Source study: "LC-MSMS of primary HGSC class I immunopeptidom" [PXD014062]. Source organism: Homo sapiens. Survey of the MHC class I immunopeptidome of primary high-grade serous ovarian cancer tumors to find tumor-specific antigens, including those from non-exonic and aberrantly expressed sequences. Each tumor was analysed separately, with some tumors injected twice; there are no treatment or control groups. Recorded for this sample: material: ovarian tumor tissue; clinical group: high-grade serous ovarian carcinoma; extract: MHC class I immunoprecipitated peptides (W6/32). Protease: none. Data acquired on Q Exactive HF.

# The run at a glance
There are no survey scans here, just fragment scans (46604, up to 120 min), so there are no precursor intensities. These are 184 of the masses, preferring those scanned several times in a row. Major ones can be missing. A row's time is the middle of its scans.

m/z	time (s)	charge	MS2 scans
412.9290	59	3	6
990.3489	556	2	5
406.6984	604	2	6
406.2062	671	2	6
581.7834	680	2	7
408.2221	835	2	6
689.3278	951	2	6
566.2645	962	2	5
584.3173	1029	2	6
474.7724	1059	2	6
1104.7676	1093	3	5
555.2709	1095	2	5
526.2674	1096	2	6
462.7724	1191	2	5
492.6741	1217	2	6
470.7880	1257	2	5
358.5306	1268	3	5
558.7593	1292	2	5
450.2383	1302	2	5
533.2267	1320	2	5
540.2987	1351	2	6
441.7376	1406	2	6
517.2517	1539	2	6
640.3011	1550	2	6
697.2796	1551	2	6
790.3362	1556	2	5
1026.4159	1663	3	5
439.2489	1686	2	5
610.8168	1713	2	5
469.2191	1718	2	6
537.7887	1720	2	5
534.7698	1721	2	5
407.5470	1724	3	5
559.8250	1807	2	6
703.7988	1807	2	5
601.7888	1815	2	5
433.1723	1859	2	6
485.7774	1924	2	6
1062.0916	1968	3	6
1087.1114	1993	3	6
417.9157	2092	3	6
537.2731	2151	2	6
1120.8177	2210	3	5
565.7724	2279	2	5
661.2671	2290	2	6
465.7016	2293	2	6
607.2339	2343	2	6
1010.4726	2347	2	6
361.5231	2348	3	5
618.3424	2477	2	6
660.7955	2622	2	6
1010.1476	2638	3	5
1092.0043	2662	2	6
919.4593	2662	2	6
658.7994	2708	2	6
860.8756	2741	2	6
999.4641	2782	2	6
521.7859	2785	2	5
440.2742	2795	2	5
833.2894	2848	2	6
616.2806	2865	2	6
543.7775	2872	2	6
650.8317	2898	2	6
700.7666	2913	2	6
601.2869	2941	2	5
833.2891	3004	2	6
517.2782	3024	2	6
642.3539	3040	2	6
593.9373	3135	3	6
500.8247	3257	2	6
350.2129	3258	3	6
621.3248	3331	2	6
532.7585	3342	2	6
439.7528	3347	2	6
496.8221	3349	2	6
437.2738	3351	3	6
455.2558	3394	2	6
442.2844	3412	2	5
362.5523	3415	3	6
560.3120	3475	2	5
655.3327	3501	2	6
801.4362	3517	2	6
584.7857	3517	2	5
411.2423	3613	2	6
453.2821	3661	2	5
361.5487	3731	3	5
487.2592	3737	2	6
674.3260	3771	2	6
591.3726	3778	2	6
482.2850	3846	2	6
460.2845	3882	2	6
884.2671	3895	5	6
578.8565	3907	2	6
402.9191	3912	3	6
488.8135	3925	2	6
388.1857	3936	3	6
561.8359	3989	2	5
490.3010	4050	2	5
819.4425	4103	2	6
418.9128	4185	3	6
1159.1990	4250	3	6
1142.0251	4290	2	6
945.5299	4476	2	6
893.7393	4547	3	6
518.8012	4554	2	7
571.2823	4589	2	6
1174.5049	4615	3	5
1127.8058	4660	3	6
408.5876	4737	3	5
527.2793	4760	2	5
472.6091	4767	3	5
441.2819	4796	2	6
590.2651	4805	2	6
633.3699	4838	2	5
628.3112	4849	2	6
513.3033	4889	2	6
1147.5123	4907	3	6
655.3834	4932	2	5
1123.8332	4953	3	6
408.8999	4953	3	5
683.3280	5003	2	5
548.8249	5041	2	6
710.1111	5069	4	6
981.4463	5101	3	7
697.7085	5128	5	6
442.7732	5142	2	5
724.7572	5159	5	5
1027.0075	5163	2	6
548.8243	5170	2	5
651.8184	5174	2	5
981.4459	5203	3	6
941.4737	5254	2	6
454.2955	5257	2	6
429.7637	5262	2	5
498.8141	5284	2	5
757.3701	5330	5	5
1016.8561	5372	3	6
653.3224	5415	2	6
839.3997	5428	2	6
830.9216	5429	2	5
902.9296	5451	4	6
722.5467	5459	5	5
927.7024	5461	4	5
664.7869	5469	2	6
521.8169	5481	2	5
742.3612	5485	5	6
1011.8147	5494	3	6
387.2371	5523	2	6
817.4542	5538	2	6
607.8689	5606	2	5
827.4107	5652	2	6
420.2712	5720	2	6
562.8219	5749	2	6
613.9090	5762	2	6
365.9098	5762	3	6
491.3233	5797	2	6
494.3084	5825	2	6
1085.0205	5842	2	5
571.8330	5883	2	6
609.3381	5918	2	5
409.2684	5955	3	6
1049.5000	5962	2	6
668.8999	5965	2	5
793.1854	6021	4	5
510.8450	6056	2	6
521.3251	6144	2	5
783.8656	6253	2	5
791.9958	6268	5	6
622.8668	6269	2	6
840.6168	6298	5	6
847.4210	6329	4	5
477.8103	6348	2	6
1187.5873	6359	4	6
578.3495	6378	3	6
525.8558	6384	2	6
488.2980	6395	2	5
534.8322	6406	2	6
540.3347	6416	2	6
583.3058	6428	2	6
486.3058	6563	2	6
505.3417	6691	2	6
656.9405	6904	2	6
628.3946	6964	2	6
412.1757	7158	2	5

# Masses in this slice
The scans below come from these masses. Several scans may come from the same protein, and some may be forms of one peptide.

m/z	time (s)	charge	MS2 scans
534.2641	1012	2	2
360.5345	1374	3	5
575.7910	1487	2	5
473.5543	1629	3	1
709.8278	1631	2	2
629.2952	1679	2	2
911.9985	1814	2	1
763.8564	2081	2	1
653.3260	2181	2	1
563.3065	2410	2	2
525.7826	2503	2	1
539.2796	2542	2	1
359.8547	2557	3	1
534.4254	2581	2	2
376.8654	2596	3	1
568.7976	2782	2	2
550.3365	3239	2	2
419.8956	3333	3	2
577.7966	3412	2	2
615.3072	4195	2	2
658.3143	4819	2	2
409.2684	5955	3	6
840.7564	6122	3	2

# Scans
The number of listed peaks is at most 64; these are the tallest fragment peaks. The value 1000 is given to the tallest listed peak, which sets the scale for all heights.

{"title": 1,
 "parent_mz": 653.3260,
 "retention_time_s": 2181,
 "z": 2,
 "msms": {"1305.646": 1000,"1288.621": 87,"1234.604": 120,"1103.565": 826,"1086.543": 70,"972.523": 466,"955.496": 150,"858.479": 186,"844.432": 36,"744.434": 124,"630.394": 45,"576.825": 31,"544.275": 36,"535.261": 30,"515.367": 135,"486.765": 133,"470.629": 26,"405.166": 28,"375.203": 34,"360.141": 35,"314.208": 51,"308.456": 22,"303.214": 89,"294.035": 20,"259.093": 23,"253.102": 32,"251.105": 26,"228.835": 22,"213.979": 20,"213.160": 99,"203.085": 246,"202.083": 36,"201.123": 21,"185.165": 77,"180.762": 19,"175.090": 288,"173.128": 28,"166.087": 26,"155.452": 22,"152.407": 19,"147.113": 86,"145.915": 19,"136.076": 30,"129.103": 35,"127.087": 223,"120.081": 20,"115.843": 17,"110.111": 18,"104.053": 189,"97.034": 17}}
Ion assignments:
  147.113 y1
  303.214 y2
  515.367 y4
  630.394 y5
  744.434 y6
  858.479 y7
  972.523 y8
  486.765 y8^2
  1103.565 y9
  1234.604 y10
  203.085 b2
  129.103 y1-18
  955.496 y8-17
  1086.543 y9-17
  175.090 a2
  1305.646 parent
  185.165 internal LV-28
  213.160 internal LV
  104.053 immonium M
Possible peptides:
  AMMNNNDLVRK - 99%
Source protein: Tropomodulin-1 (TMOD1, P28289)

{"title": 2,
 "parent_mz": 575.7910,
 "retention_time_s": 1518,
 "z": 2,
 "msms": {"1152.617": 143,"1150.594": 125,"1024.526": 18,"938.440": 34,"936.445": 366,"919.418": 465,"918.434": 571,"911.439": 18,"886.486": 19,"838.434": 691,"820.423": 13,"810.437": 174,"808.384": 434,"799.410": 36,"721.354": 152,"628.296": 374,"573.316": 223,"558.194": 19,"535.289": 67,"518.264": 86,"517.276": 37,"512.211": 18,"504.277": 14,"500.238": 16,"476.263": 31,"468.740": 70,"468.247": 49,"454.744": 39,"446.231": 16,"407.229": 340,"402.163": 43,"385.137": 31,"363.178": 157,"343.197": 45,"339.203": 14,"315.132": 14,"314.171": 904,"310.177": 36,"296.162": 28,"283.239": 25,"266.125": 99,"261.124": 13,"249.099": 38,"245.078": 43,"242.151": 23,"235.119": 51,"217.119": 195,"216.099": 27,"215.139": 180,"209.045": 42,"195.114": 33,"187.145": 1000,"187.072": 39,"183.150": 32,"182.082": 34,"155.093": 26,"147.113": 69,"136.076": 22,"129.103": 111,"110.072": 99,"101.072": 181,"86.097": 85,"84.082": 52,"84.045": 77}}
Ion assignments:
  147.113 y1
  310.177 y2
  407.229 y3
  535.289 y4
  721.354 y6
  808.384 y7
  936.445 y8
  215.139 b2
  343.197 b3
  129.103 y1-18
  517.276 y4-18
  518.264 y4-17
  918.434 y8-18
  919.418 y8-17
  187.145 a2
  187.072 internal GE
  216.099 internal QS
  242.151 internal IQ
  261.124 internal PY
  315.132 internal GEQ
  402.163 internal QSGE
  84.045 immonium E-18
  84.082 immonium K-17
  86.097 immonium L/I
  101.072 immonium Q
  136.076 immonium Y
Possible peptides:
  TIQSGEQPYK - 99%
Source protein: NADH dehydrogenase [ubiquinone] iron-sulfur protein 5 (NDUFS5, O43920)

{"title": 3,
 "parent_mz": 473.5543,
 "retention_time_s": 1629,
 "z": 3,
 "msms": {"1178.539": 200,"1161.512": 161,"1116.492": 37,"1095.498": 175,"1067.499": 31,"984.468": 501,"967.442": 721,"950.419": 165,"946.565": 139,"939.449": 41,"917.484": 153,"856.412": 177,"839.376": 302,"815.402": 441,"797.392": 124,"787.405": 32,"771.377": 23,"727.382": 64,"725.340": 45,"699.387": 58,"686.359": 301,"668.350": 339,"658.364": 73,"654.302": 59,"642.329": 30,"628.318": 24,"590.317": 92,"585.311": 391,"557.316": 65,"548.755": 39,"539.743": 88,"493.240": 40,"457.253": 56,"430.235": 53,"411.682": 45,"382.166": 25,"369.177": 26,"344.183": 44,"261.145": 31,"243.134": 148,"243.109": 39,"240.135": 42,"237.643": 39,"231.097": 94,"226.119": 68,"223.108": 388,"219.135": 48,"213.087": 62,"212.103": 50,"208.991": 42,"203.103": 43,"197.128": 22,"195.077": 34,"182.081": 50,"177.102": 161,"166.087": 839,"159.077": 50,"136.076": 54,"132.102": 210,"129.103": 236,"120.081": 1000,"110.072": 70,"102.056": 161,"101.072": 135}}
Ion assignments:
  166.087 y1
  223.108 y2
  654.302 b5
  725.340 b6
  839.376 b7
  967.442 b8
  1095.498 b9
  240.135 b2-17
  411.682 b7-17^2
  950.419 b8-17
  539.743 b9-17^2
  1178.539 b10-18
  939.449 a8
  1067.499 a9
  159.077 internal TG
  243.109 internal NQ
  101.072 immonium Q
  102.056 immonium E
  110.072 immonium H
  120.081 immonium F
Possible peptides:
  KQMEHANQQTGF - 99%
Source protein: G protein pathway suppressor 2 (GPS2, Q13227)

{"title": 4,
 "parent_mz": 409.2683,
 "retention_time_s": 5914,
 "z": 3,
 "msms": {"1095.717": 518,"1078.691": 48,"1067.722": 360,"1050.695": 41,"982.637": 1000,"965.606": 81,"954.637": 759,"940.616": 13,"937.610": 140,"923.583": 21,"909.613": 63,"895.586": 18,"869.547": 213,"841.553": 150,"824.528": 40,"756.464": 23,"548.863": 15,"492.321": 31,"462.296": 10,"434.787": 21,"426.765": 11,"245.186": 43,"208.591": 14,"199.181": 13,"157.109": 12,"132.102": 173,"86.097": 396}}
Ion assignments: none
Possible peptides: no reliable match

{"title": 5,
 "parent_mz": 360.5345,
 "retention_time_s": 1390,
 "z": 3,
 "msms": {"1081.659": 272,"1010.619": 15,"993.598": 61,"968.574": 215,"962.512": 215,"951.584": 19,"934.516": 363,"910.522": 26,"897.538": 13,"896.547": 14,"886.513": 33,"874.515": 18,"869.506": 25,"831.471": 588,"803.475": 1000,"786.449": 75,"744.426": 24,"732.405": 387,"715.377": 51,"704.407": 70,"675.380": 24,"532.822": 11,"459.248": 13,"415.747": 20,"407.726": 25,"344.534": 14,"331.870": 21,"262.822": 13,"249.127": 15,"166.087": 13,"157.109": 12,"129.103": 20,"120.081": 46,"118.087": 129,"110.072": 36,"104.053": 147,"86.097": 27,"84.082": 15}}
Ion assignments:
  118.087 y1
  249.127 y2
  675.380 b5
  732.405 b6
  831.471 b7
  962.512 b8
  715.377 b6-17
  407.726 b7-17^2
  704.407 a6
  803.475 a7
  934.516 a8
  104.053 immonium M
  110.072 immonium H
Possible peptides:
  RPRHQGVMV - 99%
Source protein: Actin, cytoplasmic 1 (ACTB, P60709) (or a close relative)

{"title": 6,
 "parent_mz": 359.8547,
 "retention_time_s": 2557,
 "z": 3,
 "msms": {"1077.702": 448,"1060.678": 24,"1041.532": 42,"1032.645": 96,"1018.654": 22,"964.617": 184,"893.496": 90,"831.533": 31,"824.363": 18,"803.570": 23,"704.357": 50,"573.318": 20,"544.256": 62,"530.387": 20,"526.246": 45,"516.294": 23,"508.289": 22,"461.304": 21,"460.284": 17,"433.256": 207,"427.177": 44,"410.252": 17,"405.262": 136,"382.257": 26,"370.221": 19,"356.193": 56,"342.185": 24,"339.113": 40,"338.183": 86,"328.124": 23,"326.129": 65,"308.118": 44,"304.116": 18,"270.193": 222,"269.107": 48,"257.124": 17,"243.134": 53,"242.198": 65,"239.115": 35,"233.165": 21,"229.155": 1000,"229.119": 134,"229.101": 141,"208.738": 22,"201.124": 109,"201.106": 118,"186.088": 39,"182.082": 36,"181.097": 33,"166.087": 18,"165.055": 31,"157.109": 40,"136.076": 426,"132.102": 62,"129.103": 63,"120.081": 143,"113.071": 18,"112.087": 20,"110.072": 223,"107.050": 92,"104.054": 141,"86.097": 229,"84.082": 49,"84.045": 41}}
Ion assignments:
  356.193 y3
  544.256 y5
  270.193 b2
  433.256 b3
  201.124 y2-18
  338.183 y3-18
  526.246 y5-18
  516.294 b4-18
  573.318 b5-18
  704.357 b6-18
  242.198 a2
  405.262 a3
  326.129 internal GMH
  427.177 internal TGMH
  86.097 immonium L/I
  104.054 immonium M
  110.072 immonium H
  112.087 immonium R-17
  136.076 immonium Y
Possible peptides:
  RLYTGMHTV - 99%
Source protein: Sphingosine-1-phosphate phosphatase 2 (SGPP2, Q8IWX5)

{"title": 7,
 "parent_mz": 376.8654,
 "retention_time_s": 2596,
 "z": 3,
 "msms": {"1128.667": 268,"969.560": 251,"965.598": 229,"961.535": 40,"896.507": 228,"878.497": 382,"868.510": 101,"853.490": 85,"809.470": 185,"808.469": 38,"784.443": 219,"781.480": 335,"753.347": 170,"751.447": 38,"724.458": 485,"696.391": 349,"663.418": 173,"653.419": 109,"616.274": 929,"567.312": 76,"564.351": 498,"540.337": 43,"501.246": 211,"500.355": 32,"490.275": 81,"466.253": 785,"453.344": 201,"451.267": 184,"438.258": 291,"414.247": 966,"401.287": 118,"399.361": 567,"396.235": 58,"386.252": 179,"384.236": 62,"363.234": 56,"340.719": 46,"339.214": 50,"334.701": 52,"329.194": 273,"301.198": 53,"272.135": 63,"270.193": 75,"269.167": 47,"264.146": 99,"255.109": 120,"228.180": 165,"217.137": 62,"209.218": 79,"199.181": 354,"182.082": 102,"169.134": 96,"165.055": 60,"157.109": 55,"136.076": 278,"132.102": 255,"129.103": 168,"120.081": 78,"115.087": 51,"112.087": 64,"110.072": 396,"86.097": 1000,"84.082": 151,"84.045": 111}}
Ion assignments:
  182.082 y1
  501.246 y3
  616.274 y4
  270.193 b2
  414.247 b4
  784.443 b7
  339.214 b3-18
  396.235 b4-18
  386.252 a4
  86.097 immonium L/I
  112.087 immonium R-17
  136.076 immonium Y
Possible peptides:
  RISGVDRYY - 99%
Source protein: NADH dehydrogenase [ubiquinone] 1 alpha subcomplex subunit 1 (NDUFA1, O15239)

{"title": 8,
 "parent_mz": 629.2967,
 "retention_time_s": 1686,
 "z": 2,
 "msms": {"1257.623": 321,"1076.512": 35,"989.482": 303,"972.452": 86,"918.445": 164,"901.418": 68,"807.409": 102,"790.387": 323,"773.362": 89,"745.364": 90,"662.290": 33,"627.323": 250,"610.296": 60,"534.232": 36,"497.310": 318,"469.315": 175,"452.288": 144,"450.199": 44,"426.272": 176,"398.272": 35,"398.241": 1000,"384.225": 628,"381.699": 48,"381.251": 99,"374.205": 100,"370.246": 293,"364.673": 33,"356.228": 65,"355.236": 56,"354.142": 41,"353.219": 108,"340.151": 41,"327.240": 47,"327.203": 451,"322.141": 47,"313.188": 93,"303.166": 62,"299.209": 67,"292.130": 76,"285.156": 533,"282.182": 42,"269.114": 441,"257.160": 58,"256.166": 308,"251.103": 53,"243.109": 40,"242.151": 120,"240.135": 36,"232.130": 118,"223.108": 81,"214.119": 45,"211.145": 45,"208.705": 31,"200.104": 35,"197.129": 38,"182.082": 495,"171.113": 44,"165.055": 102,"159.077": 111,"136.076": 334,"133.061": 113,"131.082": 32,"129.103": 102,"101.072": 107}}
Ion assignments:
  182.082 y1
  269.114 y2
  340.151 y3
  257.160 b2
  627.323 b5
  790.387 b6
  918.445 b7
  989.482 b8
  1076.512 b9
  251.103 y2-18
  322.141 y3-18
  450.199 y4-18
  240.135 b2-17
  610.296 b5-17
  773.362 b6-17
  901.418 b7-17
  972.452 b8-17
  534.232 internal QNQY
  101.072 immonium Q
  136.076 immonium Y
Possible peptides:
  KQQNQYQASY - 99%
Source protein: Caprin-1 (CAPRIN1, Q14444)

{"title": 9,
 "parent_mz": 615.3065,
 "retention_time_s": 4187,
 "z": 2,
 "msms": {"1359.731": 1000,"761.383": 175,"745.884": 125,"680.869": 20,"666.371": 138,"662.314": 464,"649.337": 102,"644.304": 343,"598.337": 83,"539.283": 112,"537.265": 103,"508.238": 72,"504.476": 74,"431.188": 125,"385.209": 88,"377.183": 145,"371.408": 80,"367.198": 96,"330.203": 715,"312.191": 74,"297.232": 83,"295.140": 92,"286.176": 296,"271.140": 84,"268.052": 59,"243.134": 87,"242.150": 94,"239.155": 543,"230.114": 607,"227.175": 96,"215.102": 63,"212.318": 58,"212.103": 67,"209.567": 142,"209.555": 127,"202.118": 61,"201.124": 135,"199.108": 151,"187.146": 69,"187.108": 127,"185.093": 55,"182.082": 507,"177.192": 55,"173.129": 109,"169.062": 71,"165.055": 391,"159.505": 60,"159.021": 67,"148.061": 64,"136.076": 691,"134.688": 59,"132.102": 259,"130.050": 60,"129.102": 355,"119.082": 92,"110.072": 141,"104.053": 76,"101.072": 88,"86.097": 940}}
Ion assignments:
  182.082 y1
  230.114 b2
  377.183 b3
  662.314 b6
  761.383 b7
  212.103 b2-18
  644.304 b6-18
  202.118 a2
  385.209 internal PSTV
  101.072 immonium Q
  136.076 immonium Y
Possible peptides:
  TQFPSTVSTVY - 99%
Source protein: Cytoplasmic tRNA 2-thiolation protein 2 (CTU2, Q2VPK5)

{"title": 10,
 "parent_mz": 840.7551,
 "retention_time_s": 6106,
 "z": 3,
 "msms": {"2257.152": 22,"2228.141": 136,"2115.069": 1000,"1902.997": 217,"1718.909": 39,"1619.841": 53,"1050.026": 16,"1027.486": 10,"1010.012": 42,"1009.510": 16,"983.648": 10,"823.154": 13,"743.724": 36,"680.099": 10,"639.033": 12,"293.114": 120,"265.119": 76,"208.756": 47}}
Ion assignments:
  1902.997 y17
  1009.510 y18^2
  2115.069 y19
  2228.141 y20
  293.114 b2
  265.119 a2
Possible peptides:
  YELPDGQVITIGNERFRCPEAL - 30%
  YELPDGQVITIGNERFRCPEAI - 30%
  other - 40%
Source protein: Actin, cytoplasmic 1 (ACTB, P60709) (or a close relative), if the peptide is right

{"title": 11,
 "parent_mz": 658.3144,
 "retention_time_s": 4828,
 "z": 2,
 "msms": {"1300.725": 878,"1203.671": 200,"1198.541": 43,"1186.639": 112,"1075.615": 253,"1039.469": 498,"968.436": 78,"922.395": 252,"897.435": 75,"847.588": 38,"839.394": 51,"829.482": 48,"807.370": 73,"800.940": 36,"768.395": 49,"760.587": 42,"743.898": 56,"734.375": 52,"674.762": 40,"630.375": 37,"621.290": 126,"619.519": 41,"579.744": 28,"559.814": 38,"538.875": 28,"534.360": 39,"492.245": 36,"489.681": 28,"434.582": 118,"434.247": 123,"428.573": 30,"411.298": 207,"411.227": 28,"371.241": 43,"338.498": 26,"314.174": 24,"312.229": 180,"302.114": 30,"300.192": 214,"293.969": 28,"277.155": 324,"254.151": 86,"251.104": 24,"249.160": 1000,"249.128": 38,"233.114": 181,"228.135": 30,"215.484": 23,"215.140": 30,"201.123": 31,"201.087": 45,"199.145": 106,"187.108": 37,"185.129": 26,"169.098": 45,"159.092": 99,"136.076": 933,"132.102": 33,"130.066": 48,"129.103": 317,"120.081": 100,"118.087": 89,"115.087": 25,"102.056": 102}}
Ion assignments:
  118.087 y1
  233.114 y2
  839.394 y6
  968.436 y7
  1039.469 y8
  277.155 b2
  768.395 b6
  897.435 b7
  1198.541 b9
  249.160 a2
  185.129 internal LA
  201.087 internal AE
  302.114 internal WD
  314.174 internal LAE
  492.245 internal AEKY
  102.056 immonium E
  136.076 immonium Y
  159.092 immonium W
Possible peptides:
  YLAEKYEWDV - 99%
Source protein: Elongation factor 2 (EEF2, P13639)

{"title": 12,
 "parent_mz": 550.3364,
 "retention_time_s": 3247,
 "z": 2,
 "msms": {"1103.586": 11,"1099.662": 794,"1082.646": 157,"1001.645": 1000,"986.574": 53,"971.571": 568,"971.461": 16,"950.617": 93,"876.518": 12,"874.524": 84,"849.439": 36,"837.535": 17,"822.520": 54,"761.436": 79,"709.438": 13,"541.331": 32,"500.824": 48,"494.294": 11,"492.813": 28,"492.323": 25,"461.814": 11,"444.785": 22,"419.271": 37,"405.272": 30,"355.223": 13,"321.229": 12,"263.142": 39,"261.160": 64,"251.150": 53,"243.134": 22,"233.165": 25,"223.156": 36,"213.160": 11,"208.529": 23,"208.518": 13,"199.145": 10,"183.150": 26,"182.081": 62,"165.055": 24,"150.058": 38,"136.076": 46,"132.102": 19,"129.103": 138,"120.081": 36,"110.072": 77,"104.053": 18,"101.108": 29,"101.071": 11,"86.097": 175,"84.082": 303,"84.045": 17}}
Ion assignments:
  150.058 y1
  263.142 y2
  761.436 y6
  874.524 y7
  971.571 y8
  837.535 b7
  419.271 b7^2
  950.617 b8
  321.229 b3-18
  101.108 a1
  541.331 parent-18^2
  1099.662 parent
  709.438 internal PIQRTI
  84.045 immonium Q-17
  84.082 immonium K-17
  86.097 immonium L/I
  101.071 immonium Q
  104.053 immonium M
Possible peptides:
  KPIQRTILM - 99%
Source protein: Elongation factor 2 (EEF2, P13639)

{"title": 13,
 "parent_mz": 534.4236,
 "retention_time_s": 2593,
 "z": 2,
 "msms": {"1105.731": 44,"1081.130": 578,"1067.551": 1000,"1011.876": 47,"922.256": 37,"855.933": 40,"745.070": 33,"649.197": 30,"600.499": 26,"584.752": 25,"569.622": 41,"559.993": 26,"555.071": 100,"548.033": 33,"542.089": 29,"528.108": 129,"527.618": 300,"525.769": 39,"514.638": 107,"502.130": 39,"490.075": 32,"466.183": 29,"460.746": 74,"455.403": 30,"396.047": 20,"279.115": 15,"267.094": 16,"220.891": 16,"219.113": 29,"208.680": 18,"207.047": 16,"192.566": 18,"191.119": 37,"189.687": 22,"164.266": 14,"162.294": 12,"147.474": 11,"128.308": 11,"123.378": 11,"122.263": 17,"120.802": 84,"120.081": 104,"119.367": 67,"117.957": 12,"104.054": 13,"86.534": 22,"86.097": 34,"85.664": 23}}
Ion assignments: none
Possible peptides: no peptide assigned

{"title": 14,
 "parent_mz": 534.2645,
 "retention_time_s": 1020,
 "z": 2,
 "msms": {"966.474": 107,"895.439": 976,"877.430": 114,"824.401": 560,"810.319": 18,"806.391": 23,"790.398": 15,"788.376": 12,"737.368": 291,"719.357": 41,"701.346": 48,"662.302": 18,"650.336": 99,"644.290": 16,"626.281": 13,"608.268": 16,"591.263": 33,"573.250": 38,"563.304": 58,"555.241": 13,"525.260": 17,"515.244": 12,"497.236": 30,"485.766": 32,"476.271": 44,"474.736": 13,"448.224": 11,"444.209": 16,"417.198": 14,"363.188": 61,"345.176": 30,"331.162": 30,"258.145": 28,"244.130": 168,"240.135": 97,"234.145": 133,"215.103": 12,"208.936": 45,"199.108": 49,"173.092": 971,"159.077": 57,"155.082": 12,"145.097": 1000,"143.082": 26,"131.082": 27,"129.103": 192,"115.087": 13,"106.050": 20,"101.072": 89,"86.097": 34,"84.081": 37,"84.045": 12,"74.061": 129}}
Ion assignments:
  106.050 y1
  234.145 y2
  363.188 y3
  476.271 y4
  563.304 y5
  650.336 y6
  737.368 y7
  824.401 y8
  895.439 y9
  448.224 y9^2
  966.474 y10
  173.092 b2
  244.130 b3
  331.162 b4
  345.176 y3-18
  719.357 y7-18
  806.391 y8-18
  877.430 y9-18
  474.736 y10-18^2
  155.082 b2-18
  74.061 a1
  145.097 a2
  525.260 parent-18^2
  115.087 internal AA-28
  131.082 internal AS-28
  143.082 internal AA
  159.077 internal AS
  240.135 internal EK-18
  258.145 internal EK
  417.198 internal SSLE
  84.045 immonium E-18
  84.081 immonium K-17
  86.097 immonium L/I
Possible peptides:
  TAASSSSLEKS - 99%
Source protein: Actin, cytoplasmic 1 (ACTB, P60709) (or a close relative)

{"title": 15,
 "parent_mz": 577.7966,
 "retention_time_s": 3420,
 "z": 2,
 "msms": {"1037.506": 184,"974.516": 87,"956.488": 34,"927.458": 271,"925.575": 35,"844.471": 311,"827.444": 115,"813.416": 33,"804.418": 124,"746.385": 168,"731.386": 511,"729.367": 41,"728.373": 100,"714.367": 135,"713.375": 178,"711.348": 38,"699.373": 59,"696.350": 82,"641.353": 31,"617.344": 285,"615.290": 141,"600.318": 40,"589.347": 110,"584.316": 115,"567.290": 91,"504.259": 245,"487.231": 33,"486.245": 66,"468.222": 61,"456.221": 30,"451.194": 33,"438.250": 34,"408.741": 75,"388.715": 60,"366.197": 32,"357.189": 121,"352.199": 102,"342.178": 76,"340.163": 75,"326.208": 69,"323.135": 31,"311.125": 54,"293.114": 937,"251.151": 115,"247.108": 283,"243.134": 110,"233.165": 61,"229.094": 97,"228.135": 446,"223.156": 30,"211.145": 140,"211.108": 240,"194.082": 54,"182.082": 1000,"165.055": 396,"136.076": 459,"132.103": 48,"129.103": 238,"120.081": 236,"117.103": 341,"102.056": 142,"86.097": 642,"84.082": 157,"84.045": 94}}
Ion assignments:
  182.082 y1
  311.125 y2
  699.373 y5
  813.416 y6
  927.458 y7
  228.135 b2
  342.178 b3
  456.221 b4
  584.316 b5
  731.386 b6
  366.197 b6^2
  844.471 b7
  293.114 y2-18
  1037.506 y8-18
  211.108 b2-17
  567.290 b5-17
  713.375 b6-18
  357.189 b6-18^2
  827.444 b7-17
  956.488 b8-17
  229.094 internal NN
  243.134 internal IE
  504.259 internal NNKF
  84.045 immonium E-18
  84.082 immonium K-17
  86.097 immonium L/I
  102.056 immonium E
  120.081 immonium F
  136.076 immonium Y
Possible peptides:
  VQNNKFIEY - 99%
Source protein: MAGUK p55 subfamily member 7 (MPP7, Q5T2T1)

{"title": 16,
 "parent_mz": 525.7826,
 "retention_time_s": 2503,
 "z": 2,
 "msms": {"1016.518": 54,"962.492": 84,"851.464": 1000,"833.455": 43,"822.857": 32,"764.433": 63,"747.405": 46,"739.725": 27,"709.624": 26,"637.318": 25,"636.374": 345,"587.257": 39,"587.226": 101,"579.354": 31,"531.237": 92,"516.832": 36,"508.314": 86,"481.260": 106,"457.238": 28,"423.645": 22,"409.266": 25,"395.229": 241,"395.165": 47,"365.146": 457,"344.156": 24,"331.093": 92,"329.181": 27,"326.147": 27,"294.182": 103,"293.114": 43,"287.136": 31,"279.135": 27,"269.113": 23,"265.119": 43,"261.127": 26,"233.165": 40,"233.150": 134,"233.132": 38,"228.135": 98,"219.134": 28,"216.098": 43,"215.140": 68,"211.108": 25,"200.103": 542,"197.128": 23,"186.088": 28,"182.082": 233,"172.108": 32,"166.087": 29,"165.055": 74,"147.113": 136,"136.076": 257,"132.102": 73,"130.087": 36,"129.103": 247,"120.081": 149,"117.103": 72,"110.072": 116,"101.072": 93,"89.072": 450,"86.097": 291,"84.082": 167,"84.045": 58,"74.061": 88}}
Ion assignments:
  147.113 y1
  294.182 y2
  395.229 y3
  508.314 y4
  579.354 y5
  636.374 y6
  764.433 y7
  851.464 y8
  200.103 b2
  287.136 b3
  129.103 y1-18
  130.087 y1-17
  747.405 y7-17
  833.455 y8-18
  962.492 y9-17
  481.260 y9-18^2
  172.108 a2
  186.088 internal QG
  197.128 internal IT-18
  215.140 internal IT
  216.098 internal QS
  326.147 internal QSQ-18
  344.156 internal QSQ
  74.061 immonium T
  84.045 immonium Q-17
  84.082 immonium K-17
  86.097 immonium L/I
  101.072 immonium Q
  120.081 immonium F
Possible peptides:
  AQSQGAITFK - 99%
Source protein: MAGUK p55 subfamily member 7 (MPP7, Q5T2T1)

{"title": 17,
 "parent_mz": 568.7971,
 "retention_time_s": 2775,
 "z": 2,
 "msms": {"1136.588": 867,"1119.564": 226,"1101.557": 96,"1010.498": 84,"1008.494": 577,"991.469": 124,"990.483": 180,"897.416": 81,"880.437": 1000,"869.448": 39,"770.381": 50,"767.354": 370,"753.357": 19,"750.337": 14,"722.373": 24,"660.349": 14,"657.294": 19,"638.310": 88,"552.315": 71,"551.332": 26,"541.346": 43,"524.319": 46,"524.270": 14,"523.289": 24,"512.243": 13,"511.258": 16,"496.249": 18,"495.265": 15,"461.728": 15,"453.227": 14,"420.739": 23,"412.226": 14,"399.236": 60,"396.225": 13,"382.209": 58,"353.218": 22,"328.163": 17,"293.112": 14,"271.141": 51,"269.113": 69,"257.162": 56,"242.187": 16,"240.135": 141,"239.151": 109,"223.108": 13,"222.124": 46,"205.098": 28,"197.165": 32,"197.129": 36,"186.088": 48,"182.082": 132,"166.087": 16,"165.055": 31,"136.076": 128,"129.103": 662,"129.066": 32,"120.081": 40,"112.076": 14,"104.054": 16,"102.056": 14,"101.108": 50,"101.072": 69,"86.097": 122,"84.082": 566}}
Ion assignments:
  166.087 y1
  453.227 y3
  524.270 y4
  638.310 y5
  767.354 y6
  880.437 y7
  1008.494 y8
  257.162 b2
  420.739 b7^2
  990.483 y8-18
  991.469 y8-17
  239.151 b2-18
  240.135 b2-17
  353.218 b3-17
  412.226 b7-17^2
  101.108 a1
  1136.588 parent
  186.088 internal NA
  84.082 immonium K-17
  86.097 immonium L/I
  101.072 immonium Q
  102.056 immonium E
  104.054 immonium M
  120.081 immonium F
Possible peptides:
  KQIENARMF - 99%
Source protein: C-1-tetrahydrofolate synthase, cytoplasmic (MTHFD1, P11586)

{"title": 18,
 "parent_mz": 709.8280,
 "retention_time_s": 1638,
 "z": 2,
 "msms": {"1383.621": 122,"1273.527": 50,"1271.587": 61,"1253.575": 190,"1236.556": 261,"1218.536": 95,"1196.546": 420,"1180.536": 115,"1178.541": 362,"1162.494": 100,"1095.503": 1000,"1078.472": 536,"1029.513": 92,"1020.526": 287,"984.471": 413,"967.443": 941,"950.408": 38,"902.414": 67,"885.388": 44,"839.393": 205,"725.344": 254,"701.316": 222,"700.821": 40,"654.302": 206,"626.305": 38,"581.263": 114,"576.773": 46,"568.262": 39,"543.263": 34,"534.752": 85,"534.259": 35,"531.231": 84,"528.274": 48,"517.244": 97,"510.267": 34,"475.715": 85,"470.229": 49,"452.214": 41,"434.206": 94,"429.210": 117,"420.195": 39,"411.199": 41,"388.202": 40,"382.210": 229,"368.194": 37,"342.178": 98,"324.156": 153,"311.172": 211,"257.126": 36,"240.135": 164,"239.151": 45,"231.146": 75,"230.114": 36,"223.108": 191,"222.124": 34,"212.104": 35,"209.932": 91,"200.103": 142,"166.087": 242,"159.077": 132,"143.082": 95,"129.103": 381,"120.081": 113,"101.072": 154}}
Same neutral mass as scan 3, in a different charge state and at about the same time. Recurring here: scan 3's b5, b6, b7, b8, b9, y1 and y2.
Ion assignments:
  166.087 y1
  223.108 y2
  324.156 y3
  452.214 y4
  902.414 y8
  1162.494 y10
  388.202 b3
  517.244 b4
  654.302 b5
  725.344 b6
  839.393 b7
  420.195 b7^2
  967.443 b8
  1095.503 b9
  1196.546 b10
  1253.575 b11
  434.206 y4-18
  885.388 y8-17
  1273.527 y11-17
  239.151 b2-18
  240.135 b2-17
  950.408 b8-17
  475.715 b8-17^2
  1078.472 b9-17
  1178.541 b10-18
  1236.556 b11-17
  626.305 a5
  700.821 parent-18^2
  701.316 parent-17^2
  159.077 internal TG
  212.104 internal QT-18
  230.114 internal QT
  257.126 internal QQ
  101.072 immonium Q
  120.081 immonium F
Possible peptides:
  KQMEHANQQTGF - 99%
Source protein: G protein pathway suppressor 2 (GPS2, Q13227)

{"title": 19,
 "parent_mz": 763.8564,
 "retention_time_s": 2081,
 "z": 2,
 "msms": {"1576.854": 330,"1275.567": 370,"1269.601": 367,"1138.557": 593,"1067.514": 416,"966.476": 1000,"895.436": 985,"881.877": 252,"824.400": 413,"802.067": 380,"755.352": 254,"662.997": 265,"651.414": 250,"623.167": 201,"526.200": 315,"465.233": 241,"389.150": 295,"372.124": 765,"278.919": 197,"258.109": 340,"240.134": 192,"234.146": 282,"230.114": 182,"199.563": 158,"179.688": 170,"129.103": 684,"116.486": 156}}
Against scan 14, this peptide measures about 459.18 Da heavier. The peaks in common include scan 14's y2, y8, y9 and y10.
Ion assignments:
  234.146 y2
  824.400 y8
  895.436 y9
  966.476 y10
  1067.514 y11
  1138.557 y12
  1269.601 y13
  258.109 b2
  389.150 b3
  372.124 b3-17
  230.114 a2
Possible peptides:
  QEMATAASSSSLEKS - 99%
Source protein: Actin, cytoplasmic 1 (ACTB, P60709) (or a close relative)

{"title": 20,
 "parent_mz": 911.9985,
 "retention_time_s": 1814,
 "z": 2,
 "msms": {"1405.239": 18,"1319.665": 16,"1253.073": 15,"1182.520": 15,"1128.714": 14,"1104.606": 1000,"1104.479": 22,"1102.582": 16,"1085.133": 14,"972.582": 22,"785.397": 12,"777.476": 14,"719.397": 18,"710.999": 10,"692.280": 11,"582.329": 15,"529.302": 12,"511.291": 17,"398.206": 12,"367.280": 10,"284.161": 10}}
Ion assignments: none
Possible peptides: not identified

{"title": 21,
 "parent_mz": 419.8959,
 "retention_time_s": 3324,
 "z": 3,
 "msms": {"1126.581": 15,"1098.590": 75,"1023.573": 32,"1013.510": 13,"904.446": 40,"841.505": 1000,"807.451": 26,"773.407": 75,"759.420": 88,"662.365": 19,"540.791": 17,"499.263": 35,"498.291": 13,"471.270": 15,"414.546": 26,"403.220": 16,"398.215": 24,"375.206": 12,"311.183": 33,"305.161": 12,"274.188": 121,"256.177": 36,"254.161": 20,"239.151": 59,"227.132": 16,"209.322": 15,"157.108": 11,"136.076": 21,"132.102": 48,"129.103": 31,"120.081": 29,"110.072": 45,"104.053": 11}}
Ion assignments:
  132.102 y1
  662.365 y6
  759.420 y7
  254.161 b2
  398.215 b4
  499.263 b5
  1023.573 b10
  1126.581 b11
  471.270 a5
  1098.590 a11
Possible peptides:
  RPSGTPARLSCL - 90%
Source protein: Aldehyde dehydrogenase family 16 member A1 (ALDH16A1, Q8IZ83)

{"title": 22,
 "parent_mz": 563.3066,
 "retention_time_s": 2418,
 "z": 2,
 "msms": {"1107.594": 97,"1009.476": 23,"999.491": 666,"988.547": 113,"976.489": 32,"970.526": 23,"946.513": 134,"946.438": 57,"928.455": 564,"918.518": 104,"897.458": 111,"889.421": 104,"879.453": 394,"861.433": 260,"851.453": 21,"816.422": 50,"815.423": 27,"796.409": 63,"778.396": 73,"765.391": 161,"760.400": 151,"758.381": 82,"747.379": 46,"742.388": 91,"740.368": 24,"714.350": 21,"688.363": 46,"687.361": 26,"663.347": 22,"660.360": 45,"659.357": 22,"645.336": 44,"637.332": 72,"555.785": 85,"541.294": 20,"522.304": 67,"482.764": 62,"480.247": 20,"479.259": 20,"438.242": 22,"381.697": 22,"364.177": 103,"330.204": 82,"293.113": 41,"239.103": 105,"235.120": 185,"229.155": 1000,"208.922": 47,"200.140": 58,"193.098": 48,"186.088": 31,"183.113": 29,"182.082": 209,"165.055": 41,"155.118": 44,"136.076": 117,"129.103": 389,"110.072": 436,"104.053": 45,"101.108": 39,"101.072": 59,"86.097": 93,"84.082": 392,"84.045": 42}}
Ion assignments:
  229.155 y2
  330.204 y3
  988.547 y9
  235.120 b2
  796.409 b7
  897.458 b8
  541.294 y5-18
  364.177 b3-18
  778.396 b7-18
  879.453 b8-18
  84.045 immonium Q-17
  84.082 immonium K-17
  86.097 immonium L/I
  101.072 immonium Q
  101.108 immonium K
  110.072 immonium H
Possible peptides:
  HPFKGTQTPL - 90%
Source protein: Retinoic acid-induced protein 2 (RAI2, Q9Y5P3)
Further peaks fit a co-eluting peptide: KAYQDRLAY (2+, m/z 564.30): y1 182.082, b2 200.140, y4 522.304, y5 637.332, y6 765.391, y7 928.455, b8 946.513, y8 999.491

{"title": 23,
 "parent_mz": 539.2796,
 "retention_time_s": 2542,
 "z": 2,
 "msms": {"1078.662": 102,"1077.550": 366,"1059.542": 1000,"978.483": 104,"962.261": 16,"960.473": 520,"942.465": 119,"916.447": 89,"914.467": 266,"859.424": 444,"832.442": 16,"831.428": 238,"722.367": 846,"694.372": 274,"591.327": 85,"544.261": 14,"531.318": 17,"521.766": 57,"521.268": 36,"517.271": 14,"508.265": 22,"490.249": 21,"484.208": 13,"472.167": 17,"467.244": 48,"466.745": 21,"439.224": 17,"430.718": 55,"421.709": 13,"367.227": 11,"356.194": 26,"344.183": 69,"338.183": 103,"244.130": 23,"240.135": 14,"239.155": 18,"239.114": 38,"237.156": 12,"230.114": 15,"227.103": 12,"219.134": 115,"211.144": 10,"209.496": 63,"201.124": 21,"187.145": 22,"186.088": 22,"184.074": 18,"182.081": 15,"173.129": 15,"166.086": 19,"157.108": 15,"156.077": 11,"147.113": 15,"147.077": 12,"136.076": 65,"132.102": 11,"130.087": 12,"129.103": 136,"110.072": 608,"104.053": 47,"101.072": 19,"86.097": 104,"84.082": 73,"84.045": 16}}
Ion assignments:
  219.134 y2
  356.194 y3
  544.261 y5
  591.327 b5
  722.367 b6
  859.424 b7
  960.473 b8
  201.124 y2-18
  338.183 y3-18
  942.465 b8-18
  694.372 a6
  831.428 a7
  1077.550 parent
  239.114 internal HT
  86.097 immonium L/I
  104.053 immonium M
  110.072 immonium H
  136.076 immonium Y
Possible peptides:
  RLYTGMHTV - 98%
Source protein: Sphingosine-1-phosphate phosphatase 2 (SGPP2, Q8IWX5)

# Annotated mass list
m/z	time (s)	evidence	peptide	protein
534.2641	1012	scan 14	TAASSSSLEKS	ACTB (or a close relative)
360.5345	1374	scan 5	RPRHQGVMV	ACTB (or a close relative)
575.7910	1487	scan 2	TIQSGEQPYK	NDUFS5
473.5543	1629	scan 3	KQMEHANQQTGF	GPS2
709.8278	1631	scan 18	KQMEHANQQTGF	GPS2
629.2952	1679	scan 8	KQQNQYQASY	CAPRIN1
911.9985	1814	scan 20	unknown	-
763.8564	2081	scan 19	QEMATAASSSSLEKS	ACTB (or a close relative)
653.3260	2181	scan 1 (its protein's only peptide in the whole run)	AMMNNNDLVRK	TMOD1 (rests on one peptide)
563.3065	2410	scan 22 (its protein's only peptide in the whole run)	HPFKGTQTPL	RAI2 (rests on one peptide)
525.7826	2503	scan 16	AQSQGAITFK	MPP7
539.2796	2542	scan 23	RLYTGMHTV	SGPP2
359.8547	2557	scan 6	RLYTGMHTV	SGPP2
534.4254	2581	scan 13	unknown	-
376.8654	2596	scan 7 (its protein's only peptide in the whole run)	RISGVDRYY	NDUFA1 (rests on one peptide)
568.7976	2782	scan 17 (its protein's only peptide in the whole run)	KQIENARMF	MTHFD1 (rests on one peptide)
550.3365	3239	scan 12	KPIQRTILM	EEF2
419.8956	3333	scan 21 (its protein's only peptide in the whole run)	RPSGTPARLSCL	ALDH16A1 (rests on one peptide)
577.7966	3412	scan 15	VQNNKFIEY	MPP7
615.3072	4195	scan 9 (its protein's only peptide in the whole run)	TQFPSTVSTVY	CTU2 (rests on one peptide)
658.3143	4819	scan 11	YLAEKYEWDV	EEF2
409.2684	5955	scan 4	unknown	-
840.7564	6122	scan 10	YELPDGQVITIGNERFRCPEAL (only a guess)	ACTB (or a close relative), if the peptide is right

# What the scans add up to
- Scans 5, 14 and 19: 3 peptides of Actin, cytoplasmic 1 (ACTB, P60709). These scans cover residues 37-45 and 225-239 of its 375 residues. Each could also come from a close relative. Scan 10 may belong here too.
- Scans 11 and 12: 2 peptides of Elongation factor 2 (EEF2, P13639). These scans cover residues 445-453 and 634-643 of its 858 residues.
- Scans 15 and 16: 2 peptides of MAGUK p55 subfamily member 7 (MPP7, Q5T2T1). These scans cover residues 206-215 and 429-437 of its 576 residues.